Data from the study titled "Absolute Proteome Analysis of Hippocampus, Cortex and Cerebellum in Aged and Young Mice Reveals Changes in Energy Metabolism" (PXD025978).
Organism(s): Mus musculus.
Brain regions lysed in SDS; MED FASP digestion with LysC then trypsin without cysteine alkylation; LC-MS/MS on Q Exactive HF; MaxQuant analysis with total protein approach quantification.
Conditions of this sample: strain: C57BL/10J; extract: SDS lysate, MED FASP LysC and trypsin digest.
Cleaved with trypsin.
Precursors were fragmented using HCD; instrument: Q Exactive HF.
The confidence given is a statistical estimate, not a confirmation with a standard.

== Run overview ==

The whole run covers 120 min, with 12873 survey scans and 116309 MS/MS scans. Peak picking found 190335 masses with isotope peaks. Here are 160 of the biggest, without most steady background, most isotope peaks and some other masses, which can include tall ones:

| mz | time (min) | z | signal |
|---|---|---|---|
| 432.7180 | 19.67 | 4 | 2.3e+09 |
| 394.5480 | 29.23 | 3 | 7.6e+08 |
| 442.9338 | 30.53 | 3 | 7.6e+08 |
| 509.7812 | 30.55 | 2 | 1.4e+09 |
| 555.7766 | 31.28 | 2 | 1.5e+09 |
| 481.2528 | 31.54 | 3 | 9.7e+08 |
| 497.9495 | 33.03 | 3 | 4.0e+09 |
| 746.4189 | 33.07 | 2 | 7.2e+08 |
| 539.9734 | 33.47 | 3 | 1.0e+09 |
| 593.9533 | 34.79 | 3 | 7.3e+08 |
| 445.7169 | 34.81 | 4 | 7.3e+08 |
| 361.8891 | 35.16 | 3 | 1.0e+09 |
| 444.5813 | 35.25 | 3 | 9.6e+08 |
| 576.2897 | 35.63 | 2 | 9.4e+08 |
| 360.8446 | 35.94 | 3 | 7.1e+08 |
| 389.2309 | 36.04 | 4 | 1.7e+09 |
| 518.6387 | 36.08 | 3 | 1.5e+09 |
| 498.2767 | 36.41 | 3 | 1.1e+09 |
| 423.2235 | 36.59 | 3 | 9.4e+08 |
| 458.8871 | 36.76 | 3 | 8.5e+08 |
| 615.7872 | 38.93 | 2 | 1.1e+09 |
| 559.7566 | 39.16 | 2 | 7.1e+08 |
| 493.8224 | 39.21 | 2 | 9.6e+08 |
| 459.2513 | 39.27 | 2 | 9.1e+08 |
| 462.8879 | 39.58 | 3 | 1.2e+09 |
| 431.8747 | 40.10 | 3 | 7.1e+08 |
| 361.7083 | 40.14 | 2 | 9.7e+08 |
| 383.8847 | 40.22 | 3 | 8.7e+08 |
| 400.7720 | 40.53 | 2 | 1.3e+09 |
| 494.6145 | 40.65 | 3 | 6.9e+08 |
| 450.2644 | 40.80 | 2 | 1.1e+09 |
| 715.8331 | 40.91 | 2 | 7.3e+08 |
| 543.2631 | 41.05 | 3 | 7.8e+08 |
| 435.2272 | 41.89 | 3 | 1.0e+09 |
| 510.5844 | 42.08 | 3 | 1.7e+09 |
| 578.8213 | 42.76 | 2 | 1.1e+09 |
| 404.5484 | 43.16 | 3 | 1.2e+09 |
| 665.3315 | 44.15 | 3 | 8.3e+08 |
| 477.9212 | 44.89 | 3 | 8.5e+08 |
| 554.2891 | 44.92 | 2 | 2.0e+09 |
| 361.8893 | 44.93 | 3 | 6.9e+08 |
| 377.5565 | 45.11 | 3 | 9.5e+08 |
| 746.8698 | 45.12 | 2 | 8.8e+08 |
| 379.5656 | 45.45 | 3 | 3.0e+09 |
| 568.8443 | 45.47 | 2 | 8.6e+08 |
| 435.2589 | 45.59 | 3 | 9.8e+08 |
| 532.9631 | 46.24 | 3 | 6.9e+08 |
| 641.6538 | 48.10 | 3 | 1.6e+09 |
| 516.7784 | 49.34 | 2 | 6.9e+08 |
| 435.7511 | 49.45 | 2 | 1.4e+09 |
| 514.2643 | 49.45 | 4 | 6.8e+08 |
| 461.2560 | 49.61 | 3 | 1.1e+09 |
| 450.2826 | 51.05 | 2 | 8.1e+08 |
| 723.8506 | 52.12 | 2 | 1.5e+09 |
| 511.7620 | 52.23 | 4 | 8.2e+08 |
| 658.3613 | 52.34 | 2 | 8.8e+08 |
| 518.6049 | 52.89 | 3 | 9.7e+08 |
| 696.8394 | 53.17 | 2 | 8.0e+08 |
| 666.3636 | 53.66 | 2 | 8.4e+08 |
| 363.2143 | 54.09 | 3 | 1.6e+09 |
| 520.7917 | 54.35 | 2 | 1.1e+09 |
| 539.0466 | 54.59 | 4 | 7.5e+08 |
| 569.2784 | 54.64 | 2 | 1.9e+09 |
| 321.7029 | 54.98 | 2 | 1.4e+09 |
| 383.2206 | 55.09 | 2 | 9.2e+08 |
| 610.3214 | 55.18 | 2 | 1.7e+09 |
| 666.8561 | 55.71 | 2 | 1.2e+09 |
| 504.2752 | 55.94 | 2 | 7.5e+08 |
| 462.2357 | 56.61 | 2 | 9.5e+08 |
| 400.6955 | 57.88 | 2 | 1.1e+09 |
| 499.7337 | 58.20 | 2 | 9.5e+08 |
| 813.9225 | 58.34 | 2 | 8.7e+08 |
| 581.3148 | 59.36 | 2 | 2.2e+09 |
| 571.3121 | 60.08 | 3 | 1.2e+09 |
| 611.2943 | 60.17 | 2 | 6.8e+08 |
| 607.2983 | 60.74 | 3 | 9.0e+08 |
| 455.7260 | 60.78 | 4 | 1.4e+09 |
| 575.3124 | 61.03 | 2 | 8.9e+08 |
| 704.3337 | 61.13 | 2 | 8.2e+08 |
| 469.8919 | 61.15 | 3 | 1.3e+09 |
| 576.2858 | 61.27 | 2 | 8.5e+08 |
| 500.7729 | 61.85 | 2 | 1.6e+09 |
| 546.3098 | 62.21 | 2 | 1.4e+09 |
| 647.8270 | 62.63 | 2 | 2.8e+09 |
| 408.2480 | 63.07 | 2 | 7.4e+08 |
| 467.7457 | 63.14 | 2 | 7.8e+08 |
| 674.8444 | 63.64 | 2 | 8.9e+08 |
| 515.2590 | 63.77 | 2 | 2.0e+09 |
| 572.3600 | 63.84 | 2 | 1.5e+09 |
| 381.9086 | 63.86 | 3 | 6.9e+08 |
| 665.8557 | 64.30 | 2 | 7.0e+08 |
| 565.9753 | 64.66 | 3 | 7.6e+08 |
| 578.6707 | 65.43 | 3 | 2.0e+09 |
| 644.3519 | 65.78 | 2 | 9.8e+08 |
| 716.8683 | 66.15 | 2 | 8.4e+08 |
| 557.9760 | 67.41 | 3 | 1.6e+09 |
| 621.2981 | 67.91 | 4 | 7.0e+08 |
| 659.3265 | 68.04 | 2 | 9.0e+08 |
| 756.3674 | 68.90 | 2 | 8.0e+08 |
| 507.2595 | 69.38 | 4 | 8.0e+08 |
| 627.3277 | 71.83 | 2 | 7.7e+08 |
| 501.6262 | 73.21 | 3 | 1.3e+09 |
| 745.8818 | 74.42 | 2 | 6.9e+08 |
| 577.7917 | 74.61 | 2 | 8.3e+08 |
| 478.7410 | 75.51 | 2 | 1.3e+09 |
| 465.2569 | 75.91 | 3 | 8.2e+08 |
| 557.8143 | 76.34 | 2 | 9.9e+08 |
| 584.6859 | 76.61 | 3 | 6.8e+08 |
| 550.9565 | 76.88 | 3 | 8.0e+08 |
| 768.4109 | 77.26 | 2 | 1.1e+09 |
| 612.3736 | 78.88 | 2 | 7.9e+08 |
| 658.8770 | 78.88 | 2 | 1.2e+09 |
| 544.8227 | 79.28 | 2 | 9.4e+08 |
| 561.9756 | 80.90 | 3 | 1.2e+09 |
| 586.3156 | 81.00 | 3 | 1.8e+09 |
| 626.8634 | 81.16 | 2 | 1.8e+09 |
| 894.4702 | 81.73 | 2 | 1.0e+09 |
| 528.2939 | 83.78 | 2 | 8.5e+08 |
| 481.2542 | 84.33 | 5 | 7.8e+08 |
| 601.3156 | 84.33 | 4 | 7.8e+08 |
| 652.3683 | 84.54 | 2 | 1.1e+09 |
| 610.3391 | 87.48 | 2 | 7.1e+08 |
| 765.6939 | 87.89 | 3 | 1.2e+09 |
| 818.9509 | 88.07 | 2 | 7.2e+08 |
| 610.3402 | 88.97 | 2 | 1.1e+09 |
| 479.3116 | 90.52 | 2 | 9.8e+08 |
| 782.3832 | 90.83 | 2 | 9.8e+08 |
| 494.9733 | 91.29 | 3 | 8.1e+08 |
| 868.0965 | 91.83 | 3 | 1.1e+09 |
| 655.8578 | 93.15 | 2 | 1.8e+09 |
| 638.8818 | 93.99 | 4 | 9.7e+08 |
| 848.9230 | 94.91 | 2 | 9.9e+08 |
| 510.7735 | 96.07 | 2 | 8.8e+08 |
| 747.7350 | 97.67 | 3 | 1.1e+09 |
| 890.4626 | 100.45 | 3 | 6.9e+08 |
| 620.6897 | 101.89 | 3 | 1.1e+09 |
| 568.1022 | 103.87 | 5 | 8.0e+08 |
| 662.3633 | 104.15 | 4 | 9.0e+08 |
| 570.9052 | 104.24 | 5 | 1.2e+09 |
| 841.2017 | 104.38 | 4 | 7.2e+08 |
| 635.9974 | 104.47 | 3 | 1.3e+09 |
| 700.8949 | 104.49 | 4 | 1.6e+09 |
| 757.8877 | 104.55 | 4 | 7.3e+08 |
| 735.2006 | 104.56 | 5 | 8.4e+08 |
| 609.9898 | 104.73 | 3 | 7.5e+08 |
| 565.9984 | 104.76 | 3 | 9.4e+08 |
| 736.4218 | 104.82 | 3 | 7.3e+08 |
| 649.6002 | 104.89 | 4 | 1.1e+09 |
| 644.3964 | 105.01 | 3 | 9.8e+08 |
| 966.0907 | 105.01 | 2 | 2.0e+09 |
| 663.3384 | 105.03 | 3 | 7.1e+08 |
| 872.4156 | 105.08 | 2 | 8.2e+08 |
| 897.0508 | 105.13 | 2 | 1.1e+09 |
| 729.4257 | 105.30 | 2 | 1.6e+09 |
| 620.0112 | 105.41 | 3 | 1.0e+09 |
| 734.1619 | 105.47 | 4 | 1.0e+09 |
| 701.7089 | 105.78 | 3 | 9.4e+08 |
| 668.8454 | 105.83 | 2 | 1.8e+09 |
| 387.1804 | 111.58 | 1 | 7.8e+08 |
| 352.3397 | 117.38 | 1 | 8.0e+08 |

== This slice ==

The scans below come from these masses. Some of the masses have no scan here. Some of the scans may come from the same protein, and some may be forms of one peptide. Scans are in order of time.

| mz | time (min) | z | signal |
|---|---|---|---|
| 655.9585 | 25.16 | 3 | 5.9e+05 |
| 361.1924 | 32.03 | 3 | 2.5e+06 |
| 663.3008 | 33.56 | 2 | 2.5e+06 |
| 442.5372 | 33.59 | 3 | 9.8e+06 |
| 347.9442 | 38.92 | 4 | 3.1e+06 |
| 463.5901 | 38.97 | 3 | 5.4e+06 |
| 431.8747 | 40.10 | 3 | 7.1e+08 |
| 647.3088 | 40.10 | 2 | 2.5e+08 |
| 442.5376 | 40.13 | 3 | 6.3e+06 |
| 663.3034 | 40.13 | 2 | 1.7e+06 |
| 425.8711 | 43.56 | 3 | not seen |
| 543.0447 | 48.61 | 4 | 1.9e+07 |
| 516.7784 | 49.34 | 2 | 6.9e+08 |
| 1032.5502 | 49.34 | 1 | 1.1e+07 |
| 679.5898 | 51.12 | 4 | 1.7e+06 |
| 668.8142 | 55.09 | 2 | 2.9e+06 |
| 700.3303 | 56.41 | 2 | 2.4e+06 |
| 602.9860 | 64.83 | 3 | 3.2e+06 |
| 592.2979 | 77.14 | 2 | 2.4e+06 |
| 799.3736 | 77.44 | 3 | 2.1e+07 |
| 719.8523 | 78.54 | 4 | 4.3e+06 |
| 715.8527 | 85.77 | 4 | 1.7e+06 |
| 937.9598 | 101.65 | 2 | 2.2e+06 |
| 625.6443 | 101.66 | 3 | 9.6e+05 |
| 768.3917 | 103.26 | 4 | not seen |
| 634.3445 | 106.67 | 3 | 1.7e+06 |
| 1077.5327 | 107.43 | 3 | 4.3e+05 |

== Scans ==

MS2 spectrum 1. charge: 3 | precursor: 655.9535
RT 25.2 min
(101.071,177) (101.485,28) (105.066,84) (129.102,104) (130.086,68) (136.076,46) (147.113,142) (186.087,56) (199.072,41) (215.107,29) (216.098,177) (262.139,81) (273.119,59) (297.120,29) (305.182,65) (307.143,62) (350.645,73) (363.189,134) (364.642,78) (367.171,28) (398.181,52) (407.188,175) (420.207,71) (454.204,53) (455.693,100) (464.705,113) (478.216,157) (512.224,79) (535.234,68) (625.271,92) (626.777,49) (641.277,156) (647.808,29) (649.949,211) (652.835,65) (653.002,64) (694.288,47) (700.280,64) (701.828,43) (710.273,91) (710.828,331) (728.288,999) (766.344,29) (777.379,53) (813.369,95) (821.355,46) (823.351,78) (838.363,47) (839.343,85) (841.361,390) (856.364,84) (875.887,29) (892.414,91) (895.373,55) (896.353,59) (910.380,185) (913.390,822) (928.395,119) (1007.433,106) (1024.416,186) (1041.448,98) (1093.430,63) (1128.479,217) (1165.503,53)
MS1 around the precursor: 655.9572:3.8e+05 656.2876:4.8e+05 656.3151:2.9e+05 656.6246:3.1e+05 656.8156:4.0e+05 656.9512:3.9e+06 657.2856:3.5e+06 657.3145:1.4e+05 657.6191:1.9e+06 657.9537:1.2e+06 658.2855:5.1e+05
Putative IDs:
  QSDSQPASDSLSRQGDCGK | 0.60
Matched peaks: {"101.071": "a1", "129.102": "y1-H2O", "130.086": "y1-NH3", "147.113": "y1", "199.072": "b2-NH3", "216.098": "b2", "307.143": "y3", "626.777": "y12²⁺", "649.949": "prec-H2O³⁺", "701.828": "y14-H2O²⁺", "710.828": "y14²⁺", "766.344": "y15-NH3²⁺", "821.355": "b16-H2O²⁺", "875.887": "y17²⁺", "910.380": "b18²⁺"}
Looks chimeric with: ATGHSGGGCISQGQSYDTDK (3+, m/z 656.95): y2 262.139, y3 363.189, b4 367.171, b5 454.204, y4 478.216, b8 625.271, y5 641.277, b10 841.361, y7 856.364, y8 913.390, b11 928.395, y9 1041.448, y10 1128.479

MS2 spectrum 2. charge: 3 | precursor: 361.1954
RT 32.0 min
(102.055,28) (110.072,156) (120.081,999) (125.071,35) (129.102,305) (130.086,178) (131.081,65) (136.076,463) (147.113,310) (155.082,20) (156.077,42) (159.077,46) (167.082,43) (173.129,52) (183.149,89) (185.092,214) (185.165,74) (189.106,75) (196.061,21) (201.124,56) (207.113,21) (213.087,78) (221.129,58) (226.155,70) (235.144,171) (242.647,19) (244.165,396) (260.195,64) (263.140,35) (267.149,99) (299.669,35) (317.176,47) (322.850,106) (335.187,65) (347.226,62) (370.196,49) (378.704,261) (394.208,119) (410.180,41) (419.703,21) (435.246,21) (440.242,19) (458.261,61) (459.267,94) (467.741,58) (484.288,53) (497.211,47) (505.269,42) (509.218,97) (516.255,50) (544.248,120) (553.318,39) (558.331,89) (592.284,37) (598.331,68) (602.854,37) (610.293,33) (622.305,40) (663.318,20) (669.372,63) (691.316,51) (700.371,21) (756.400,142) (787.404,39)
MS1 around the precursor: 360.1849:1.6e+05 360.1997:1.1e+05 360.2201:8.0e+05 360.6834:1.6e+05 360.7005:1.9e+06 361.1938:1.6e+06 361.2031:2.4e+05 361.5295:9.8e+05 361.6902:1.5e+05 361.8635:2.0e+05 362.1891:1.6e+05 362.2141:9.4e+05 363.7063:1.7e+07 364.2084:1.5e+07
Putative IDs:
  DPLSANHSLK | 0.90
Matched peaks: {"110.072": "immonium H", "129.102": "y1-H2O", "130.086": "y1-NH3", "147.113": "y1", "185.092": "a2", "213.087": "b2", "242.647": "y4²⁺", "260.195": "y2", "299.669": "y5²⁺", "322.850": "y9³⁺", "335.187": "y6²⁺", "347.226": "y3", "378.704": "y7²⁺", "410.180": "int(SANH)", "435.246": "y8²⁺", "484.288": "y4", "598.331": "y5", "669.372": "y6", "756.400": "y7"}

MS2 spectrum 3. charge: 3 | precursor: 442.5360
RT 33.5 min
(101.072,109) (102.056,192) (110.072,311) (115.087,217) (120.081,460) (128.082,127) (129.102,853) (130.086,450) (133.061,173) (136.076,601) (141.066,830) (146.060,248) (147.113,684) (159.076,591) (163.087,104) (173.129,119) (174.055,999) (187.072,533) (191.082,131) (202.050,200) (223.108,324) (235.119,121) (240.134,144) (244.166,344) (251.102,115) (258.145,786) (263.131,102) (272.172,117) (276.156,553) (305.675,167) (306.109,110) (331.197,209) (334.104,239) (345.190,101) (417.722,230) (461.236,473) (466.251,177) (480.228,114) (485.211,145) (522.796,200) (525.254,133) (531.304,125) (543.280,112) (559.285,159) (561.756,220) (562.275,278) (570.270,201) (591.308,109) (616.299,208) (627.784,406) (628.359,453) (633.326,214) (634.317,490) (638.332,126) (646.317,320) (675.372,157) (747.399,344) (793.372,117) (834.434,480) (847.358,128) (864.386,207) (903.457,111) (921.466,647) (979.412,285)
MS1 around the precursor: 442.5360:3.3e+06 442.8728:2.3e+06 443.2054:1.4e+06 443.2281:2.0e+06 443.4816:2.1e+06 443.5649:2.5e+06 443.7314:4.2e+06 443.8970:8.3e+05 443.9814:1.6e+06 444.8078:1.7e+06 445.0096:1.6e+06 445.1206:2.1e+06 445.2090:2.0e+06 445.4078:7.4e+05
Putative IDs:
  ADW[Dioxidation]SSLSRDEK | 0.90
Matched peaks: {"102.056": "immonium E", "129.102": "y1-H2O", "130.086": "y1-NH3", "147.113": "y1", "159.076": "a2", "187.072": "b2", "258.145": "y2-H2O", "276.156": "y2", "417.722": "y7²⁺", "461.236": "y8²⁺", "561.756": "y9-NH3²⁺", "570.270": "y9²⁺", "616.299": "y5-H2O", "627.784": "y10²⁺", "634.317": "y5", "747.399": "y6", "834.434": "y7", "903.457": "y8-H2O", "921.466": "y8"}

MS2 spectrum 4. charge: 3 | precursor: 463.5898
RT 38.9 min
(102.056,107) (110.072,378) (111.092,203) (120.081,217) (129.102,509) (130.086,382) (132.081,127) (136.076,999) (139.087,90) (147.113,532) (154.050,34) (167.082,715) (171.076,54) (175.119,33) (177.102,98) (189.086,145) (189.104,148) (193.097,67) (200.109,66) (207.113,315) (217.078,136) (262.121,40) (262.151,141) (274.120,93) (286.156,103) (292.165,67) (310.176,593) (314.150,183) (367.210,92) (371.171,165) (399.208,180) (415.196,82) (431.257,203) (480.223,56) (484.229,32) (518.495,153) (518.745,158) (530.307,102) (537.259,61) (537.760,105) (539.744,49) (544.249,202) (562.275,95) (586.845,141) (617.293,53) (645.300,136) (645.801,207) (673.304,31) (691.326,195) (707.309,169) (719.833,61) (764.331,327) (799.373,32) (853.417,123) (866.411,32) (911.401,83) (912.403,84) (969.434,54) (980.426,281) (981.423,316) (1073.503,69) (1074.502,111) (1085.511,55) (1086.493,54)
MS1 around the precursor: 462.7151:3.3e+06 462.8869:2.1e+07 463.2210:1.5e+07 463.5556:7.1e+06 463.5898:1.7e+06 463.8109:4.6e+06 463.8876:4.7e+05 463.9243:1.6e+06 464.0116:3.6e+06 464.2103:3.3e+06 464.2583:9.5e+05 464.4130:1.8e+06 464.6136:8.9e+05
Putative IDs:
  SELHRLYLTEK | 0.90
Matched peaks: {"102.056": "immonium E", "110.072": "immonium H", "129.102": "y1-H2O", "130.086": "y1-NH3", "136.076": "immonium Y", "147.113": "y1", "189.086": "a2", "189.104": "y3²⁺", "217.078": "b2", "530.307": "y8²⁺", "586.845": "y9²⁺"}

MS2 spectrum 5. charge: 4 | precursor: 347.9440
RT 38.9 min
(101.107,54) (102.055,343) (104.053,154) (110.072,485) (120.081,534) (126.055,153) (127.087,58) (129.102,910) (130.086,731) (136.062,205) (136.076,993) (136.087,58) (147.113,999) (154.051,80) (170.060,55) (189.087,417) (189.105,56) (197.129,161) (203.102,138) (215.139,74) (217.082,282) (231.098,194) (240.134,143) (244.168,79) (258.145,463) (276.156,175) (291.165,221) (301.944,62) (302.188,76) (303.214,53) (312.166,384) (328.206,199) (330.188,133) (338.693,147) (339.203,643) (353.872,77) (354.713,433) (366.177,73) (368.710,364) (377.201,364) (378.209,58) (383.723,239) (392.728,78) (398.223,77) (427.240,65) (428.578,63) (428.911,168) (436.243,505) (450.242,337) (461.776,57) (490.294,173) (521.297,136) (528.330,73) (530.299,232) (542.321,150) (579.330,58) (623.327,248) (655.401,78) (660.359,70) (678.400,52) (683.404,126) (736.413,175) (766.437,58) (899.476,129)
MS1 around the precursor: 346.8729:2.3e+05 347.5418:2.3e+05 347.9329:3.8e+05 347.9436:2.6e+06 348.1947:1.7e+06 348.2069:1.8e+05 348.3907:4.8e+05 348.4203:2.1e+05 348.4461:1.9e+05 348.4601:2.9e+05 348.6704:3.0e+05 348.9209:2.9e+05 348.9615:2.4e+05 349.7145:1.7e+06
Same neutral mass as scan 4, at another charge and at about the same time. Shared peaks include scan 4's b2, y1, y3²⁺ and y8²⁺.
Putative IDs:
  SELHRLYLTEK | 0.99
Matched peaks: {"101.107": "immonium K", "102.055": "immonium E", "110.072": "immonium H", "129.102": "y1-H2O", "130.086": "y1-NH3", "136.076": "immonium Y", "147.113": "y1", "189.087": "a2", "189.105": "y3²⁺", "197.129": "int(LT-H2O)", "203.102": "int(TE-CO)", "215.139": "int(LT)", "217.082": "b2", "231.098": "int(TE)", "258.145": "y2-H2O", "276.156": "y2", "312.166": "b5²⁺", "353.872": "y8³⁺", "368.710": "b6²⁺", "377.201": "y3", "383.723": "y6²⁺", "450.242": "b7²⁺", "461.776": "y7²⁺", "490.294": "y4", "521.297": "y8-H2O²⁺", "530.299": "y8²⁺", "623.327": "b5", "736.413": "b6", "766.437": "y6", "899.476": "b7"}

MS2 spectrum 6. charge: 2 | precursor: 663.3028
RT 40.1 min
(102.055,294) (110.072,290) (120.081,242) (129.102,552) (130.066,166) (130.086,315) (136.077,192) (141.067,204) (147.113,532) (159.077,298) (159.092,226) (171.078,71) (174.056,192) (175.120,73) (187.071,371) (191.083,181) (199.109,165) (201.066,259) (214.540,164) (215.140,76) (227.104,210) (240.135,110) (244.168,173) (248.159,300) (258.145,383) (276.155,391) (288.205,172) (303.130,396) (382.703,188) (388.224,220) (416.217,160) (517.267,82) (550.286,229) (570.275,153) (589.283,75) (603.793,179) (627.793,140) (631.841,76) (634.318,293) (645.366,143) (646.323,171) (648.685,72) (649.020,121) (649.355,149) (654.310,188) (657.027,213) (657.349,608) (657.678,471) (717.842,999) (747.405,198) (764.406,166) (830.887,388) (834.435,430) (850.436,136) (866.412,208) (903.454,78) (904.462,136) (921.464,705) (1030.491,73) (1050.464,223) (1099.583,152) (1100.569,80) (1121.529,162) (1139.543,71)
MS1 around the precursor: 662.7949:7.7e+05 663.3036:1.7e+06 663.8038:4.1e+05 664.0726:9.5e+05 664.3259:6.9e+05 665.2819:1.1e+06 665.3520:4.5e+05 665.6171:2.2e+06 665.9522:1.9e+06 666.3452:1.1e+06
Same neutral mass as scan 3, in a different charge state, but 7 min later. The peaks in common include scan 3's y1, y2, y5, y6, y7, y8, y9²⁺ and y10²⁺.
Putative IDs:
  ADW[Dioxidation]SSLSRDEK | 0.90
Matched peaks: {"102.055": "immonium E", "129.102": "y1-H2O", "130.086": "y1-NH3", "147.113": "y1", "159.077": "a2", "159.092": "immonium W", "187.071": "b2", "258.145": "y2-H2O", "276.155": "y2", "570.275": "y9²⁺", "627.793": "y10²⁺", "634.318": "y5", "747.405": "y6", "834.435": "y7", "903.454": "y8-H2O", "921.464": "y8", "1050.464": "b9", "1121.529": "y9-H2O", "1139.543": "y9"}

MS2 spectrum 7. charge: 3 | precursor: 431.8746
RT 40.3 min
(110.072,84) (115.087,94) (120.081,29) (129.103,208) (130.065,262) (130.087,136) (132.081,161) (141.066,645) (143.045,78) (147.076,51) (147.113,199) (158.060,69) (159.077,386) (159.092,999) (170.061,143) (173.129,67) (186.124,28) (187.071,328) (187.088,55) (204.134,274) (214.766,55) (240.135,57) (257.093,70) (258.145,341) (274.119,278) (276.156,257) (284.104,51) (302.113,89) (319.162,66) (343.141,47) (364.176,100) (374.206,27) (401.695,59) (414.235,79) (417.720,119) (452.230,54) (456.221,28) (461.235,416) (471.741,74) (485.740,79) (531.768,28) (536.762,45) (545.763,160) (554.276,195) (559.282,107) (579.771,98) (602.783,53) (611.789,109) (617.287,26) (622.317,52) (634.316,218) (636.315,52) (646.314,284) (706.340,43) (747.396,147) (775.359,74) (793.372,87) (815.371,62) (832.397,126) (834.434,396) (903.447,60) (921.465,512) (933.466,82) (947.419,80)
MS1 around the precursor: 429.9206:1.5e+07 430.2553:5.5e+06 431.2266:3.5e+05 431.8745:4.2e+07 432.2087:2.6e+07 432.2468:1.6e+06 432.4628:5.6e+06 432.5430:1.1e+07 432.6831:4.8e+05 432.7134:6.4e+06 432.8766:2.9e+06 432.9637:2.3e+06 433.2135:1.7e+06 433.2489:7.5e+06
Compared with scan 3, this peptide measures about 31.98 Da lighter. Shared peaks include that scan's y1, y2, y5, y6, y7, y7²⁺, y8 and y8²⁺. Shifted by that mass, divided by the ion's charge: that scan's y9²⁺ to 554.276, y10²⁺ to 611.789.
Putative IDs:
  ADWSSLSRDEK | 0.99
Matched peaks: {"129.103": "y1-H2O", "130.087": "y1-NH3", "147.113": "y1", "159.077": "a2", "159.092": "immonium W", "187.071": "b2", "187.088": "y3-H2O²⁺", "258.145": "y2-H2O", "274.119": "int(WS)", "276.156": "y2", "302.113": "int(DW)", "374.206": "y6²⁺", "417.720": "y7²⁺", "452.230": "y8-H2O²⁺", "461.235": "y8²⁺", "545.763": "y9-NH3²⁺", "554.276": "y9²⁺", "602.783": "y10-H2O²⁺", "611.789": "y10²⁺", "617.287": "y5-NH3", "634.316": "y5", "747.396": "y6", "834.434": "y7", "921.465": "y8"}

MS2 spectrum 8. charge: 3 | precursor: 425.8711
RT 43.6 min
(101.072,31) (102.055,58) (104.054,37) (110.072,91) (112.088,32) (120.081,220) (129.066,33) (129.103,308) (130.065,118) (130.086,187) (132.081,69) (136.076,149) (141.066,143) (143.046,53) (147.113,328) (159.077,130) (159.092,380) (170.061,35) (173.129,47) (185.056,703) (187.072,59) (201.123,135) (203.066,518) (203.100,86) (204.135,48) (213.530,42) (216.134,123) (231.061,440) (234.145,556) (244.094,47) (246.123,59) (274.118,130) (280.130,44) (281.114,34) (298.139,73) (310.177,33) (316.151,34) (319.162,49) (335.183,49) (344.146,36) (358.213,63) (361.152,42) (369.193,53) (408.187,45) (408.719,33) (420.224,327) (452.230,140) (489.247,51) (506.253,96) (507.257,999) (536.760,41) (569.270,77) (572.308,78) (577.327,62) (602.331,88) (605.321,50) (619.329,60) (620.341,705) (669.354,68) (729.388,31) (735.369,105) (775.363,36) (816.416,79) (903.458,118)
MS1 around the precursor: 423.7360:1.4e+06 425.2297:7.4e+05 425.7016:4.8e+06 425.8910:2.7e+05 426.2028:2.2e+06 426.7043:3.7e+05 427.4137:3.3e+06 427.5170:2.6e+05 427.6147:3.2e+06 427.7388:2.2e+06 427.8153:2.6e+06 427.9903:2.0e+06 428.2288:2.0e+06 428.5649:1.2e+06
Putative IDs:
  ADWSSLSRD[Dehydrated]EK | 0.35
  ADWSSLS[Dehydrated]RDEK | 0.10
  ADWSSLSRDE[Dehydrated]K | 0.10
The site of the modification is ambiguous.
Matched peaks for the first candidate: {"102.055": "immonium E", "112.088": "immonium R-NH3", "129.103": "y1-H2O", "130.086": "y1-NH3", "147.113": "y1", "159.077": "a2", "159.092": "immonium W", "187.072": "b2", "408.719": "y7²⁺", "452.230": "y8²⁺", "536.760": "y9-NH3²⁺", "729.388": "y6", "816.416": "y7", "903.458": "y8"}

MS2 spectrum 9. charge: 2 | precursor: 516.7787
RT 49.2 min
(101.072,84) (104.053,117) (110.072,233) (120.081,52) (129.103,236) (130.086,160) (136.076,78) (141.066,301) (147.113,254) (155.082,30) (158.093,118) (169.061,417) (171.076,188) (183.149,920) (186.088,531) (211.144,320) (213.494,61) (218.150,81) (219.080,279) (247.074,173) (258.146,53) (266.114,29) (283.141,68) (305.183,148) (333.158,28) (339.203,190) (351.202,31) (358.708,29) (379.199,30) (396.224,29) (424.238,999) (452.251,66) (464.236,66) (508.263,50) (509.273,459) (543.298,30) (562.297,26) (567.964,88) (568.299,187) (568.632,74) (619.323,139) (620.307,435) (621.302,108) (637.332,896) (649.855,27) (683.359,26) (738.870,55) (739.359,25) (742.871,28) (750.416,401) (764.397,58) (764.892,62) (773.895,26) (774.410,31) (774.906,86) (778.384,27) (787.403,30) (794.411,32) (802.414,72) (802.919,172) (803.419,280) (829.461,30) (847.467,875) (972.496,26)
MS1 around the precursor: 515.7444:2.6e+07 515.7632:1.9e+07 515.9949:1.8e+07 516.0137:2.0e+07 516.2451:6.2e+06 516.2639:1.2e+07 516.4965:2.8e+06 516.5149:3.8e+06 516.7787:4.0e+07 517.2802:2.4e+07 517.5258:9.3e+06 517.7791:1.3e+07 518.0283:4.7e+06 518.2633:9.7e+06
Putative IDs:
  ANPIQGFSAK | 0.99
Matched peaks: {"101.072": "immonium Q", "120.081": "immonium F", "129.103": "y1-H2O", "130.086": "y1-NH3", "147.113": "y1", "158.093": "a2", "169.061": "b2-NH3", "183.149": "int(PI-CO)", "186.088": "b2", "211.144": "int(PI)", "218.150": "y2", "266.114": "b3-NH3", "283.141": "b3", "305.183": "y3", "333.158": "int(QGF)", "339.203": "int(PIQ)", "379.199": "b4-NH3", "396.224": "b4", "424.238": "y8²⁺", "452.251": "y4", "508.263": "prec-NH3²⁺", "509.273": "y5", "619.323": "y6-H2O", "620.307": "y6-NH3", "637.332": "y6", "750.416": "y7", "829.461": "y8-H2O", "847.467": "y8"}

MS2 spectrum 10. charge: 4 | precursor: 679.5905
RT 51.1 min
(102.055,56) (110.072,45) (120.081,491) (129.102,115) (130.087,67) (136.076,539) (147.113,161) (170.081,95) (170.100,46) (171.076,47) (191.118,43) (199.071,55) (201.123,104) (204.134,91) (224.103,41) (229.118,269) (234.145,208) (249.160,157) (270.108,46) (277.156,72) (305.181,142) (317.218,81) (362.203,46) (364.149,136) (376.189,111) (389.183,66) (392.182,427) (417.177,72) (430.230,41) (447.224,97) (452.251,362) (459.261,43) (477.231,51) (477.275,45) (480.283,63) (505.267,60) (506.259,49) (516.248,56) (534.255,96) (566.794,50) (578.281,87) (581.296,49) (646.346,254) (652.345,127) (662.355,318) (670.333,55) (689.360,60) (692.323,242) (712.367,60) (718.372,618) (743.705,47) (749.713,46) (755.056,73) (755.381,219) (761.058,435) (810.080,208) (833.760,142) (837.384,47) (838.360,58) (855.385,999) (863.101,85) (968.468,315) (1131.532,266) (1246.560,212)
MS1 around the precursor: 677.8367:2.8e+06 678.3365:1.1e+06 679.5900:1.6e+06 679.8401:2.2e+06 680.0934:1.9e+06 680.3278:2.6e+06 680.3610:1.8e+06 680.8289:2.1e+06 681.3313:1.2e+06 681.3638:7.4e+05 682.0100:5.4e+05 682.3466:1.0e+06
Putative IDs:
  ESAFQSEPRVSESLVRHASTSPADK | 0.90
Matched peaks: {"102.055": "a1", "110.072": "immonium H", "120.081": "immonium F", "129.102": "y1-H2O", "130.087": "y1-NH3", "147.113": "y1", "199.071": "b2-H2O", "270.108": "b3-H2O", "417.177": "b4-H2O", "430.230": "y4", "646.346": "y18³⁺", "689.360": "y19³⁺", "718.372": "y20³⁺", "761.058": "y21³⁺", "810.080": "y22³⁺", "833.760": "y23³⁺"}
Looks chimeric with: IDYIYNTDQSK (2+, m/z 680.33): b2 229.118, y2 234.145, y3 362.203, b3 392.182, y4 477.231, b4 505.267, y5 578.281, y6 692.323, y7 855.385, y8 968.468, y9 1131.532, y10 1246.560

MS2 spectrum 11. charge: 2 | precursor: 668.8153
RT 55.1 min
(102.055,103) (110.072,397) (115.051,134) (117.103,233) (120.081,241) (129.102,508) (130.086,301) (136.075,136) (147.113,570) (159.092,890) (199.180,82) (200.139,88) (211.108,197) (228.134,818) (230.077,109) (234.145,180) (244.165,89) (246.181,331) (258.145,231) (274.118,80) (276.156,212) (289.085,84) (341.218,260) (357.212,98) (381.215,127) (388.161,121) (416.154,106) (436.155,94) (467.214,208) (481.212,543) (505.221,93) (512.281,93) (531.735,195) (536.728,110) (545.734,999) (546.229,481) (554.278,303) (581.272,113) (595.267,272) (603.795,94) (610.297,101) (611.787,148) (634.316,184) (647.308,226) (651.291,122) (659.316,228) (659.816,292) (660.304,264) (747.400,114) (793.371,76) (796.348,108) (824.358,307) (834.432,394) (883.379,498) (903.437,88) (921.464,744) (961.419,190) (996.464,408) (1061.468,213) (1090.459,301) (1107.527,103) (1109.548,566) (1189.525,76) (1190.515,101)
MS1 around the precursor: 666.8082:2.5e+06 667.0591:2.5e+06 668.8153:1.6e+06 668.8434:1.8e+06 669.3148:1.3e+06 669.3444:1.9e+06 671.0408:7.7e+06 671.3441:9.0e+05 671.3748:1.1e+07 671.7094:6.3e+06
Relative to scan 7, this peptide measures about 43.01 Da heavier. The peaks in common include scan 7's y1, y2, y5, y6, y7, y8, y9²⁺ and y10²⁺.
Putative IDs:
  [Carbamyl]-ADWSSLSRDEK | 0.85
Matched peaks: {"102.055": "immonium E", "115.051": "b1", "129.102": "y1-H2O", "130.086": "y1-NH3", "147.113": "y1", "159.092": "immonium W", "230.077": "b2", "258.145": "y2-H2O", "276.156": "y2", "388.161": "a3", "416.154": "b3", "554.278": "y9²⁺", "611.787": "y10²⁺", "634.316": "y5", "660.304": "prec-NH3²⁺", "747.400": "y6", "834.432": "y7", "921.464": "y8", "1061.468": "b9", "1190.515": "b10"}

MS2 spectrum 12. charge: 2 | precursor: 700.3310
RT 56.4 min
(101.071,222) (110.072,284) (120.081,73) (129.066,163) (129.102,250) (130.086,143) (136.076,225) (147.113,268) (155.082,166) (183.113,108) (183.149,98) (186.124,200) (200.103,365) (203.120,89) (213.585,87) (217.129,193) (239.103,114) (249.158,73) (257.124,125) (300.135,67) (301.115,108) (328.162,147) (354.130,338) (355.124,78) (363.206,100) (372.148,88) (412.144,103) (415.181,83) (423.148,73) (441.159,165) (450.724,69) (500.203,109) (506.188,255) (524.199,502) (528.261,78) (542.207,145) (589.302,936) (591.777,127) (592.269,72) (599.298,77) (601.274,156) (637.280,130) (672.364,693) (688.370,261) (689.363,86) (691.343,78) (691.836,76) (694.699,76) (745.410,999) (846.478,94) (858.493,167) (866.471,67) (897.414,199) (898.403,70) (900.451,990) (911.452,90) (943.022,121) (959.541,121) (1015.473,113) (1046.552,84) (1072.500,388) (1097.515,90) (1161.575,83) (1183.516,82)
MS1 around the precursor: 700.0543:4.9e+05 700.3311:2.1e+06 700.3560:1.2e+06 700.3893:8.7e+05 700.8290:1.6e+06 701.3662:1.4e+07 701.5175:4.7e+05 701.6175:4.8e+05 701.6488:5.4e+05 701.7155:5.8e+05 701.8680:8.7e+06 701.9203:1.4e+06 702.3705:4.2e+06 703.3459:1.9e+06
Putative IDs:
  AGAQGDPDVPECLK | 0.99
Matched peaks: {"101.071": "a2", "129.066": "b2", "129.102": "y1-H2O", "130.086": "y1-NH3", "147.113": "y1", "200.103": "b3", "257.124": "int(GAQ)", "301.115": "int(QGD)", "328.162": "b4", "363.206": "y3", "450.724": "y8²⁺", "589.302": "y5", "591.777": "y11-H2O²⁺", "592.269": "y11-NH3²⁺", "688.370": "y6", "900.451": "y8", "1015.473": "y9", "1072.500": "y10"}

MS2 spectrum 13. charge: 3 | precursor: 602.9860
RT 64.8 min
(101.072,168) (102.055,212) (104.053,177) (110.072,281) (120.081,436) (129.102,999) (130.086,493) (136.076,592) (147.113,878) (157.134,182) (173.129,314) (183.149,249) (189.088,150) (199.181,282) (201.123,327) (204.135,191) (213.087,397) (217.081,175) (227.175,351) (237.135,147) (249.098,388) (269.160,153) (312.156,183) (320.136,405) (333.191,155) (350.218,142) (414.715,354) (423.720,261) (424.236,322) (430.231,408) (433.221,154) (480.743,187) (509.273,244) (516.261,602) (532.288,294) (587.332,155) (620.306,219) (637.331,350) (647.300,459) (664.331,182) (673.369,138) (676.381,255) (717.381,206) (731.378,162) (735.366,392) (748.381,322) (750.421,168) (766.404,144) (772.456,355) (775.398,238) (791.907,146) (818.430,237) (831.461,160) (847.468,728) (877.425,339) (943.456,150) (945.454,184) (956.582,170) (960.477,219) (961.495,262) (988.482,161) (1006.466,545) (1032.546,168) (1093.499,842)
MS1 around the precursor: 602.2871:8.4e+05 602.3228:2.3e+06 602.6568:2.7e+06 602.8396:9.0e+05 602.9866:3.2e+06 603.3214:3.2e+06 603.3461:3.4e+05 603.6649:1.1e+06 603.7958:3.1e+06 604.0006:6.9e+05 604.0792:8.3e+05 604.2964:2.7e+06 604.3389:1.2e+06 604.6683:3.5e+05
Compared with scan 9, the neutral mass is about 774.39 Da heavier. Recurring here: that scan's y1, y5, y6, y7, y8 and y8²⁺. Shifted by that mass: that scan's b2 to 960.477 (b8 here).
Putative IDs:
  RMLDMKANPIQGFSAK | 0.99
Matched peaks: {"101.072": "immonium Q", "104.053": "immonium M", "120.081": "immonium F", "129.102": "y1-H2O", "130.086": "y1-NH3", "147.113": "y1", "201.123": "b3²⁺", "414.715": "b7-H2O²⁺", "423.720": "b7²⁺", "424.236": "y8²⁺", "480.743": "b8²⁺", "509.273": "y5", "516.261": "b4", "620.306": "y6-NH3", "637.331": "y6", "647.300": "b5", "750.421": "y7", "775.398": "b6", "847.468": "y8", "943.456": "b8-NH3", "960.477": "b8", "1032.546": "y10"}

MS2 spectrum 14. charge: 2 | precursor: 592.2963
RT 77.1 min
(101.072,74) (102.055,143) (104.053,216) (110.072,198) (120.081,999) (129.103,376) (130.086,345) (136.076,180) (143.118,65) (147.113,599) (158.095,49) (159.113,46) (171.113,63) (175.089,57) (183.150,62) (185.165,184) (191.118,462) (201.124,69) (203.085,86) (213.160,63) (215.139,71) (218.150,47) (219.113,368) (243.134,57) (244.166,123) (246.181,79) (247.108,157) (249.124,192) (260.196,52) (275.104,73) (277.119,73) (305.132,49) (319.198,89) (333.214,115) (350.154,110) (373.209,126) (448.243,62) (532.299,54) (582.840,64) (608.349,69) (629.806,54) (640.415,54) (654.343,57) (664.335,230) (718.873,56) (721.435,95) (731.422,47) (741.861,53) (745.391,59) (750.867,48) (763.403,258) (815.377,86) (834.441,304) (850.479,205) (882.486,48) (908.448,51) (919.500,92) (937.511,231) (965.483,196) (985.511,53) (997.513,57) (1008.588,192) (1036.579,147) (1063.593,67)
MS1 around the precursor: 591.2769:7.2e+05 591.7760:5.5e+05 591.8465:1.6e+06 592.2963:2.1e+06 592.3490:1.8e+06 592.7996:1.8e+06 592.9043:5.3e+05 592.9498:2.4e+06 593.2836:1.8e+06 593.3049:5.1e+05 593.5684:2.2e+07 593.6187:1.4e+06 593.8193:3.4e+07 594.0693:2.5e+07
Putative IDs:
  AFMAVCIETAK | 0.99
Matched peaks: {"102.055": "immonium E", "104.053": "immonium M", "120.081": "immonium F", "129.103": "y1-H2O", "130.086": "y1-NH3", "143.118": "int(AV-CO)", "147.113": "y1", "171.113": "int(AV)", "175.089": "int(MA-CO)", "191.118": "a2", "201.124": "y2-NH3", "203.085": "int(MA)", "215.139": "int(IE-CO)", "218.150": "y2", "219.113": "b2", "243.134": "int(IE)", "319.198": "y3", "350.154": "b3", "448.243": "y4", "664.335": "y6", "745.391": "y7-H2O", "763.403": "y7", "834.441": "y8", "965.483": "y9"}

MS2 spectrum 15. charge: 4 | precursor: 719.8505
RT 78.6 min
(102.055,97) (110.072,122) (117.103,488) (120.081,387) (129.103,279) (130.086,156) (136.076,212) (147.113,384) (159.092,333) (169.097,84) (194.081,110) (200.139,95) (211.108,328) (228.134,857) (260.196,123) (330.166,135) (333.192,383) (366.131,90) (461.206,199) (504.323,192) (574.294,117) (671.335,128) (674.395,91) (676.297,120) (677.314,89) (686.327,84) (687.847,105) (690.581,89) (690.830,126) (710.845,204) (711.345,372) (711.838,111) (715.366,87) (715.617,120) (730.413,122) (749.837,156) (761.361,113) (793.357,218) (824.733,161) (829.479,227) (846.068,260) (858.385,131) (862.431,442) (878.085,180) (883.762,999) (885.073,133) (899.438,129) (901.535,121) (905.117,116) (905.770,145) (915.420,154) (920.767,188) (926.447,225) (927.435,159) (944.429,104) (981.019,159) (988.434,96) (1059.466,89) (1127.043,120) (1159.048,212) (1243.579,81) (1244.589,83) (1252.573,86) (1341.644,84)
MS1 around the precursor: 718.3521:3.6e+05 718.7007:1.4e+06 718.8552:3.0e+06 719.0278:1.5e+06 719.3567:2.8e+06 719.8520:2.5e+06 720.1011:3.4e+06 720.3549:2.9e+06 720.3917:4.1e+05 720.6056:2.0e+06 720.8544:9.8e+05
Putative IDs:
  VQLYRIQFNESFAEM[Oxidation]NRGTNEWK | 0.90
Matched peaks: {"102.055": "immonium E", "120.081": "immonium F", "129.103": "y1-H2O", "130.086": "y1-NH3", "136.076": "immonium Y", "147.113": "y1", "159.092": "immonium W", "200.139": "a2", "211.108": "b2-NH3", "228.134": "b2", "330.166": "y5-H2O²⁺", "333.192": "y2", "676.297": "y11²⁺", "677.314": "y5", "749.837": "y12²⁺", "761.361": "y13-CH4SO²⁺", "793.357": "y13²⁺", "846.068": "y20³⁺", "883.762": "y21³⁺", "901.535": "b7", "926.447": "y22³⁺", "988.434": "y16²⁺"}

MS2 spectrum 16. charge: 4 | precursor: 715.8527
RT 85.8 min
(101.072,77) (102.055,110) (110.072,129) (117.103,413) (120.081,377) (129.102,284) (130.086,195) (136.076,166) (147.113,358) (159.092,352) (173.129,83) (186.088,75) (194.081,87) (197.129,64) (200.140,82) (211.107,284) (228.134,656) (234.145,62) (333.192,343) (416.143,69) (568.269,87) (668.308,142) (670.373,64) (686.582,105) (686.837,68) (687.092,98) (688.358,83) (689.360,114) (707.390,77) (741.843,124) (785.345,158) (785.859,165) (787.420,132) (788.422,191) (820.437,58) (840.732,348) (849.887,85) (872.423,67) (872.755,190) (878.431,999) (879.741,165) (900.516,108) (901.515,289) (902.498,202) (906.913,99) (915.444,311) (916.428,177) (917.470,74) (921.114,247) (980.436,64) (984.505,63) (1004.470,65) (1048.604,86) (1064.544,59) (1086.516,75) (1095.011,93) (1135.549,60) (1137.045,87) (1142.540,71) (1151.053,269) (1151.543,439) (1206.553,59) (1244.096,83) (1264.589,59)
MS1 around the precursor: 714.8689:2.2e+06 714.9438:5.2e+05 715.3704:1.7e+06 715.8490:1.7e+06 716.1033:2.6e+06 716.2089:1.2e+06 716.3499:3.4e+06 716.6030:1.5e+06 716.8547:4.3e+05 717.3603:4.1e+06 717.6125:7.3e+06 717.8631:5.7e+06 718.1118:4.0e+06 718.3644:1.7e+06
Against scan 15, this peptide measures about 15.99 Da lighter. The peaks in common include that scan's b2, b7, y1 and y2. Shifted by that mass, divided by the ion's charge: that scan's y11²⁺ to 668.308, y12²⁺ to 741.843, y13²⁺ to 785.345, y16²⁺ to 980.436, y20³⁺ to 840.732.
Putative IDs:
  VQLYRIQFNESFAEMNRGTNEWK | 0.99
Matched peaks: {"101.072": "immonium Q", "102.055": "immonium E", "120.081": "immonium F", "129.102": "y1-H2O", "130.086": "y1-NH3", "136.076": "immonium Y", "147.113": "y1", "159.092": "immonium W", "200.140": "a2", "211.107": "b2-NH3", "228.134": "b2", "333.192": "y2", "568.269": "y9²⁺", "668.308": "y11²⁺", "741.843": "y12²⁺", "785.345": "y13²⁺", "840.732": "y20³⁺", "849.887": "y14²⁺", "872.423": "y7-H2O", "878.431": "y21³⁺", "901.515": "b7", "906.913": "y15²⁺", "921.114": "y22³⁺", "980.436": "y16²⁺", "1048.604": "b8", "1135.549": "y9", "1264.589": "y10"}

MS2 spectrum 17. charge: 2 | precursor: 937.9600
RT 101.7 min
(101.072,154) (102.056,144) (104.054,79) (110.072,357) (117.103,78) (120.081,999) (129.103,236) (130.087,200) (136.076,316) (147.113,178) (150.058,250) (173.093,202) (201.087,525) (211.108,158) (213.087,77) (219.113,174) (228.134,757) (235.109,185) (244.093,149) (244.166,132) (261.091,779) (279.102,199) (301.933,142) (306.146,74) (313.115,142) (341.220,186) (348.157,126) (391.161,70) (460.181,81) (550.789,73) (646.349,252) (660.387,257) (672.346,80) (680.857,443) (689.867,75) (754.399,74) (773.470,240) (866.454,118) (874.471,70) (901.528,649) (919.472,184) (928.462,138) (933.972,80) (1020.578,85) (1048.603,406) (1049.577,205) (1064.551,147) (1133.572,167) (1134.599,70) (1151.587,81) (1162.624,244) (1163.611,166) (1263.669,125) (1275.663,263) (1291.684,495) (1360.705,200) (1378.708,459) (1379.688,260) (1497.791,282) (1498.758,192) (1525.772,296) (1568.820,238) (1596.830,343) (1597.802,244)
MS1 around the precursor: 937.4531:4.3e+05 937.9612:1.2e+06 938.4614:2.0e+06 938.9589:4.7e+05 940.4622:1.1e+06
Relative to scan 16, this peptide measures about 985.48 Da lighter. Recurring here: scan 16's b2, b7 and b8.
Putative IDs:
  VQLYRIQFNESFAEM | 0.99
Matched peaks: {"101.072": "immonium Q", "102.056": "immonium E", "104.054": "immonium M", "120.081": "immonium F", "136.076": "immonium Y", "150.058": "y1", "173.093": "int(AE-CO)", "201.087": "int(AE)", "211.108": "b2-NH3", "219.113": "int(FA)", "228.134": "b2", "235.109": "int(SF)", "244.093": "int(NE)", "261.091": "y2-H2O", "279.102": "y2", "306.146": "int(SFA)", "341.220": "b3", "348.157": "int(FAE)", "391.161": "int(FNE)", "646.349": "b10²⁺", "660.387": "b5", "680.857": "b11-H2O²⁺", "689.867": "b11²⁺", "754.399": "b12-H2O²⁺", "773.470": "b6", "901.528": "b7", "1048.603": "b8", "1162.624": "b9", "1291.684": "b10", "1360.705": "b11-H2O", "1378.708": "b11", "1497.791": "a12", "1525.772": "b12", "1568.820": "a13", "1596.830": "b13"}

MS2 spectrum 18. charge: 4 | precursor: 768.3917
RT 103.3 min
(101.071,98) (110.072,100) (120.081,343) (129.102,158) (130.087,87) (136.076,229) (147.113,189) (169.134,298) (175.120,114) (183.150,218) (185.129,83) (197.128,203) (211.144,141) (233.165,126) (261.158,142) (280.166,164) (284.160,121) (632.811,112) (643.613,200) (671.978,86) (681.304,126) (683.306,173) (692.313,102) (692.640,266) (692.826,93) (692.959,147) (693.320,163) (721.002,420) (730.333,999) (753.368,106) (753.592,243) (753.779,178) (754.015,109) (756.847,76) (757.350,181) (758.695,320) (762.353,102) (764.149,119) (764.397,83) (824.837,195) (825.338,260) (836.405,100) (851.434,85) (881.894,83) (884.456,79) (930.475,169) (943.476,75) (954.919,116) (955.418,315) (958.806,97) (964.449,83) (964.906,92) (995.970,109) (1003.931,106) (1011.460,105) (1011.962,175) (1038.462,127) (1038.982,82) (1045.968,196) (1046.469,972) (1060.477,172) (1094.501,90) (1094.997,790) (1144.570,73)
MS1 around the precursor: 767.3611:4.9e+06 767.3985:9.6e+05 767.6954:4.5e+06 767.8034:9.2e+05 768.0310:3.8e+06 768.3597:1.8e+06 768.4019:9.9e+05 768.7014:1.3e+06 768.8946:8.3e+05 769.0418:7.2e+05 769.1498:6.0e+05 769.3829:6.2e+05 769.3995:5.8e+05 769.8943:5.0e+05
Putative IDs: unidentified

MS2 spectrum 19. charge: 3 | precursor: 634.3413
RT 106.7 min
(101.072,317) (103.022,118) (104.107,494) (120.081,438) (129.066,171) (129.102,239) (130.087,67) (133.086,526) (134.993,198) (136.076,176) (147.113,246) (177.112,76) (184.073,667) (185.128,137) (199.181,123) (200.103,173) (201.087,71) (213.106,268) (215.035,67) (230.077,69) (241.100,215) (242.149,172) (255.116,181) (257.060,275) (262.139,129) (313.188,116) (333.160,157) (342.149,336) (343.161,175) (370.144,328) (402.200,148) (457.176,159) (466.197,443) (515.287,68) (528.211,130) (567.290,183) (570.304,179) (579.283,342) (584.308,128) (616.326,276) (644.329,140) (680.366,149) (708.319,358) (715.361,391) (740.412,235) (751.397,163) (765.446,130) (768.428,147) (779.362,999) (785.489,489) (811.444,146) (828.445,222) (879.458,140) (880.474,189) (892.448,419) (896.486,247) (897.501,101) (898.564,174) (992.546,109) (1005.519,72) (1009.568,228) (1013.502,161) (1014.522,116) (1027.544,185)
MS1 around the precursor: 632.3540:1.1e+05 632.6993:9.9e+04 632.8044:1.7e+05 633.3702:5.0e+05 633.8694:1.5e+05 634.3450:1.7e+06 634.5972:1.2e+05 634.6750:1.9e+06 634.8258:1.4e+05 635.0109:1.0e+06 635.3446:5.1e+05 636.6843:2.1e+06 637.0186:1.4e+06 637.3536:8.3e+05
Putative IDs:
  GALDNLLAQLIAELGM[Oxidation]DK | 0.99
Matched peaks: {"101.072": "a2", "129.066": "b2", "129.102": "y1-H2O", "130.087": "y1-NH3", "147.113": "y1", "242.149": "b3", "262.139": "y2", "313.188": "int(LAQ)", "343.161": "int(LDN)", "402.200": "y4-CH4SO", "466.197": "y4", "515.287": "y5-CH4SO", "579.283": "y5", "584.308": "b6", "644.329": "y6-CH4SO", "680.366": "b7-NH3", "708.319": "y6", "715.361": "y7-CH4SO", "751.397": "b8-NH3", "768.428": "b8", "779.362": "y7", "828.445": "y8-CH4SO", "879.458": "b9-NH3", "892.448": "y8", "896.486": "b9", "992.546": "b10-NH3", "1005.519": "y9", "1009.568": "b10"}

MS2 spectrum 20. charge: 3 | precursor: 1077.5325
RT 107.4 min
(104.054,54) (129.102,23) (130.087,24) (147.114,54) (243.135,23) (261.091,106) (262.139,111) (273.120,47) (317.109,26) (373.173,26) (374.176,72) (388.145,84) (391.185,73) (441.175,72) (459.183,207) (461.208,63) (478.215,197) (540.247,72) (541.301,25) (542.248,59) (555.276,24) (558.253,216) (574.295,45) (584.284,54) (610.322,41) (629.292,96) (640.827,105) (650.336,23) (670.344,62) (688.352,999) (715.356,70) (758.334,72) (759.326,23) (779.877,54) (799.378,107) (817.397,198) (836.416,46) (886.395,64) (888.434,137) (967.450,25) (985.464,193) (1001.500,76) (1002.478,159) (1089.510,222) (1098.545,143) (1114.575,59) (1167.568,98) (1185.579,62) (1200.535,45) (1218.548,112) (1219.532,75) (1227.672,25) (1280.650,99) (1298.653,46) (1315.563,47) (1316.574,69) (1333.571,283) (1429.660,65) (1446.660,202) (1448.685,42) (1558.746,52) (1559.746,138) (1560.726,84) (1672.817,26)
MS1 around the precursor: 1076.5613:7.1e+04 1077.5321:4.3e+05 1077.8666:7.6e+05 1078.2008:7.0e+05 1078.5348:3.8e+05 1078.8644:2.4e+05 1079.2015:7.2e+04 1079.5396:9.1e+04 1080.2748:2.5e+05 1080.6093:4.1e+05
Putative IDs:
  DSGGAAVAEQVLSIMEIILDESNAEPLSEDK | 0.99
Matched peaks: {"104.054": "immonium M", "129.102": "y1-H2O", "130.087": "y1-NH3", "147.114": "y1", "243.135": "int(EI)", "261.091": "int(ME)", "262.139": "y2", "273.120": "int(SNA)", "317.109": "b4", "373.173": "y3-H2O", "374.176": "int(IME)", "388.145": "b5", "391.185": "y3", "441.175": "b6-H2O", "459.183": "b6", "461.208": "int(SIME)", "478.215": "y4", "540.247": "b7-H2O", "542.248": "int(PLSED)", "558.253": "b7", "629.292": "b8", "670.344": "y6-H2O", "688.352": "y6", "758.334": "b9", "799.378": "y7-H2O", "817.397": "y7", "886.395": "b10", "888.434": "y8", "967.450": "b11-H2O", "985.464": "b11", "1002.478": "y9", "1089.510": "y10", "1098.545": "b12", "1167.568": "b13-H2O", "1185.579": "b13", "1200.535": "y11-H2O", "1218.548": "y11", "1280.650": "b14-H2O", "1298.653": "b14", "1315.563": "y12-H2O", "1316.574": "y12-H2O iso1", "1333.571": "y12", "1446.660": "y13", "1558.746": "b16", "1559.746": "y14", "1672.817": "y15"}

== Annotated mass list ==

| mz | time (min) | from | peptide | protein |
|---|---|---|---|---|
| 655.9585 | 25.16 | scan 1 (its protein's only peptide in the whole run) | QSDSQPASDSLSRQGDCGK (uncertain) | Plekha1, if the peptide is right (rests on one peptide) |
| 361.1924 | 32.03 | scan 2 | DPLSANHSLK | - |
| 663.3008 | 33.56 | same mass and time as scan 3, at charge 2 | ADW[Dioxidation]SSLSRDEK | Cox4i1 |
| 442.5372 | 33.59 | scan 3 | ADW[Dioxidation]SSLSRDEK | Cox4i1 |
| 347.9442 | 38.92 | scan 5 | SELHRLYLTEK | Ubr4 |
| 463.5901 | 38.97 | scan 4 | SELHRLYLTEK | Ubr4 |
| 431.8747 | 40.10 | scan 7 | ADWSSLSRDEK | Cox4i1 |
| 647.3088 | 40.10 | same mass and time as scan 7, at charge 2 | ADWSSLSRDEK | Cox4i1 |
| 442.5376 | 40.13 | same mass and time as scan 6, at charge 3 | ADW[Dioxidation]SSLSRDEK | Cox4i1 |
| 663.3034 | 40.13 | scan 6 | ADW[Dioxidation]SSLSRDEK | Cox4i1 |
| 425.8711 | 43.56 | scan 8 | ADWSSLSRD[Dehydrated]EK (only a guess) | Cox4i1, if the peptide is right |
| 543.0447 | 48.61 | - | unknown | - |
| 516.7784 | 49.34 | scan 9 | ANPIQGFSAK | Cox4i1 |
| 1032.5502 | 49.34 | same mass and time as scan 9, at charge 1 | ANPIQGFSAK | Cox4i1 |
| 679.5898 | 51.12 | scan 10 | ESAFQSEPRVSESLVRHASTSPADK | Ubr4 |
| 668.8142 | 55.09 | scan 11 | [Carbamyl]-ADWSSLSRDEK | Cox4i1 |
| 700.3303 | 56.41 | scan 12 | AGAQGDPDVPECLK | Ubr4 |
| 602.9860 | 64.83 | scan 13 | RMLDMKANPIQGFSAK | Cox4i1 |
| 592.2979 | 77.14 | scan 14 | AFMAVCIETAK | Ubr4 |
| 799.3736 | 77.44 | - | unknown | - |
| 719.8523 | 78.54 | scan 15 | VQLYRIQFNESFAEM[Oxidation]NRGTNEWK | Cox4i1 |
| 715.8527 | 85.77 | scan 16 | VQLYRIQFNESFAEMNRGTNEWK | Cox4i1 |
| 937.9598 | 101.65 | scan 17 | VQLYRIQFNESFAEM | Cox4i1 |
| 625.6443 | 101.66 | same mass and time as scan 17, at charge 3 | VQLYRIQFNESFAEM | Cox4i1 |
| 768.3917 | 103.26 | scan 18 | unknown | - |
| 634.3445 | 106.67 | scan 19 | GALDNLLAQLIAELGM[Oxidation]DK | Ubr4 |
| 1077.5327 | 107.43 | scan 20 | DSGGAAVAEQVLSIMEIILDESNAEPLSEDK | Ubr4 |

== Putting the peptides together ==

- Scans 3, 6, 7, 9, 11, 13, 15, 16 and 17: 5 peptides of Cytochrome c oxidase subunit 4 isoform 1, mitochondrial (Cox4i1, P19783). These scans cover residues 68-101 and 144-159 of its 169 residues. Scan 8 may belong here too.
- Scans 4, 5, 10, 12, 14, 19 and 20: 6 peptides of E3 ubiquitin-protein ligase UBR4 (Ubr4, A2AN08). These scans cover residues 768-781, 1741-1765, 3016-3033, 4087-4097, 4305-4315 and 4549-4579 of its 5180 residues.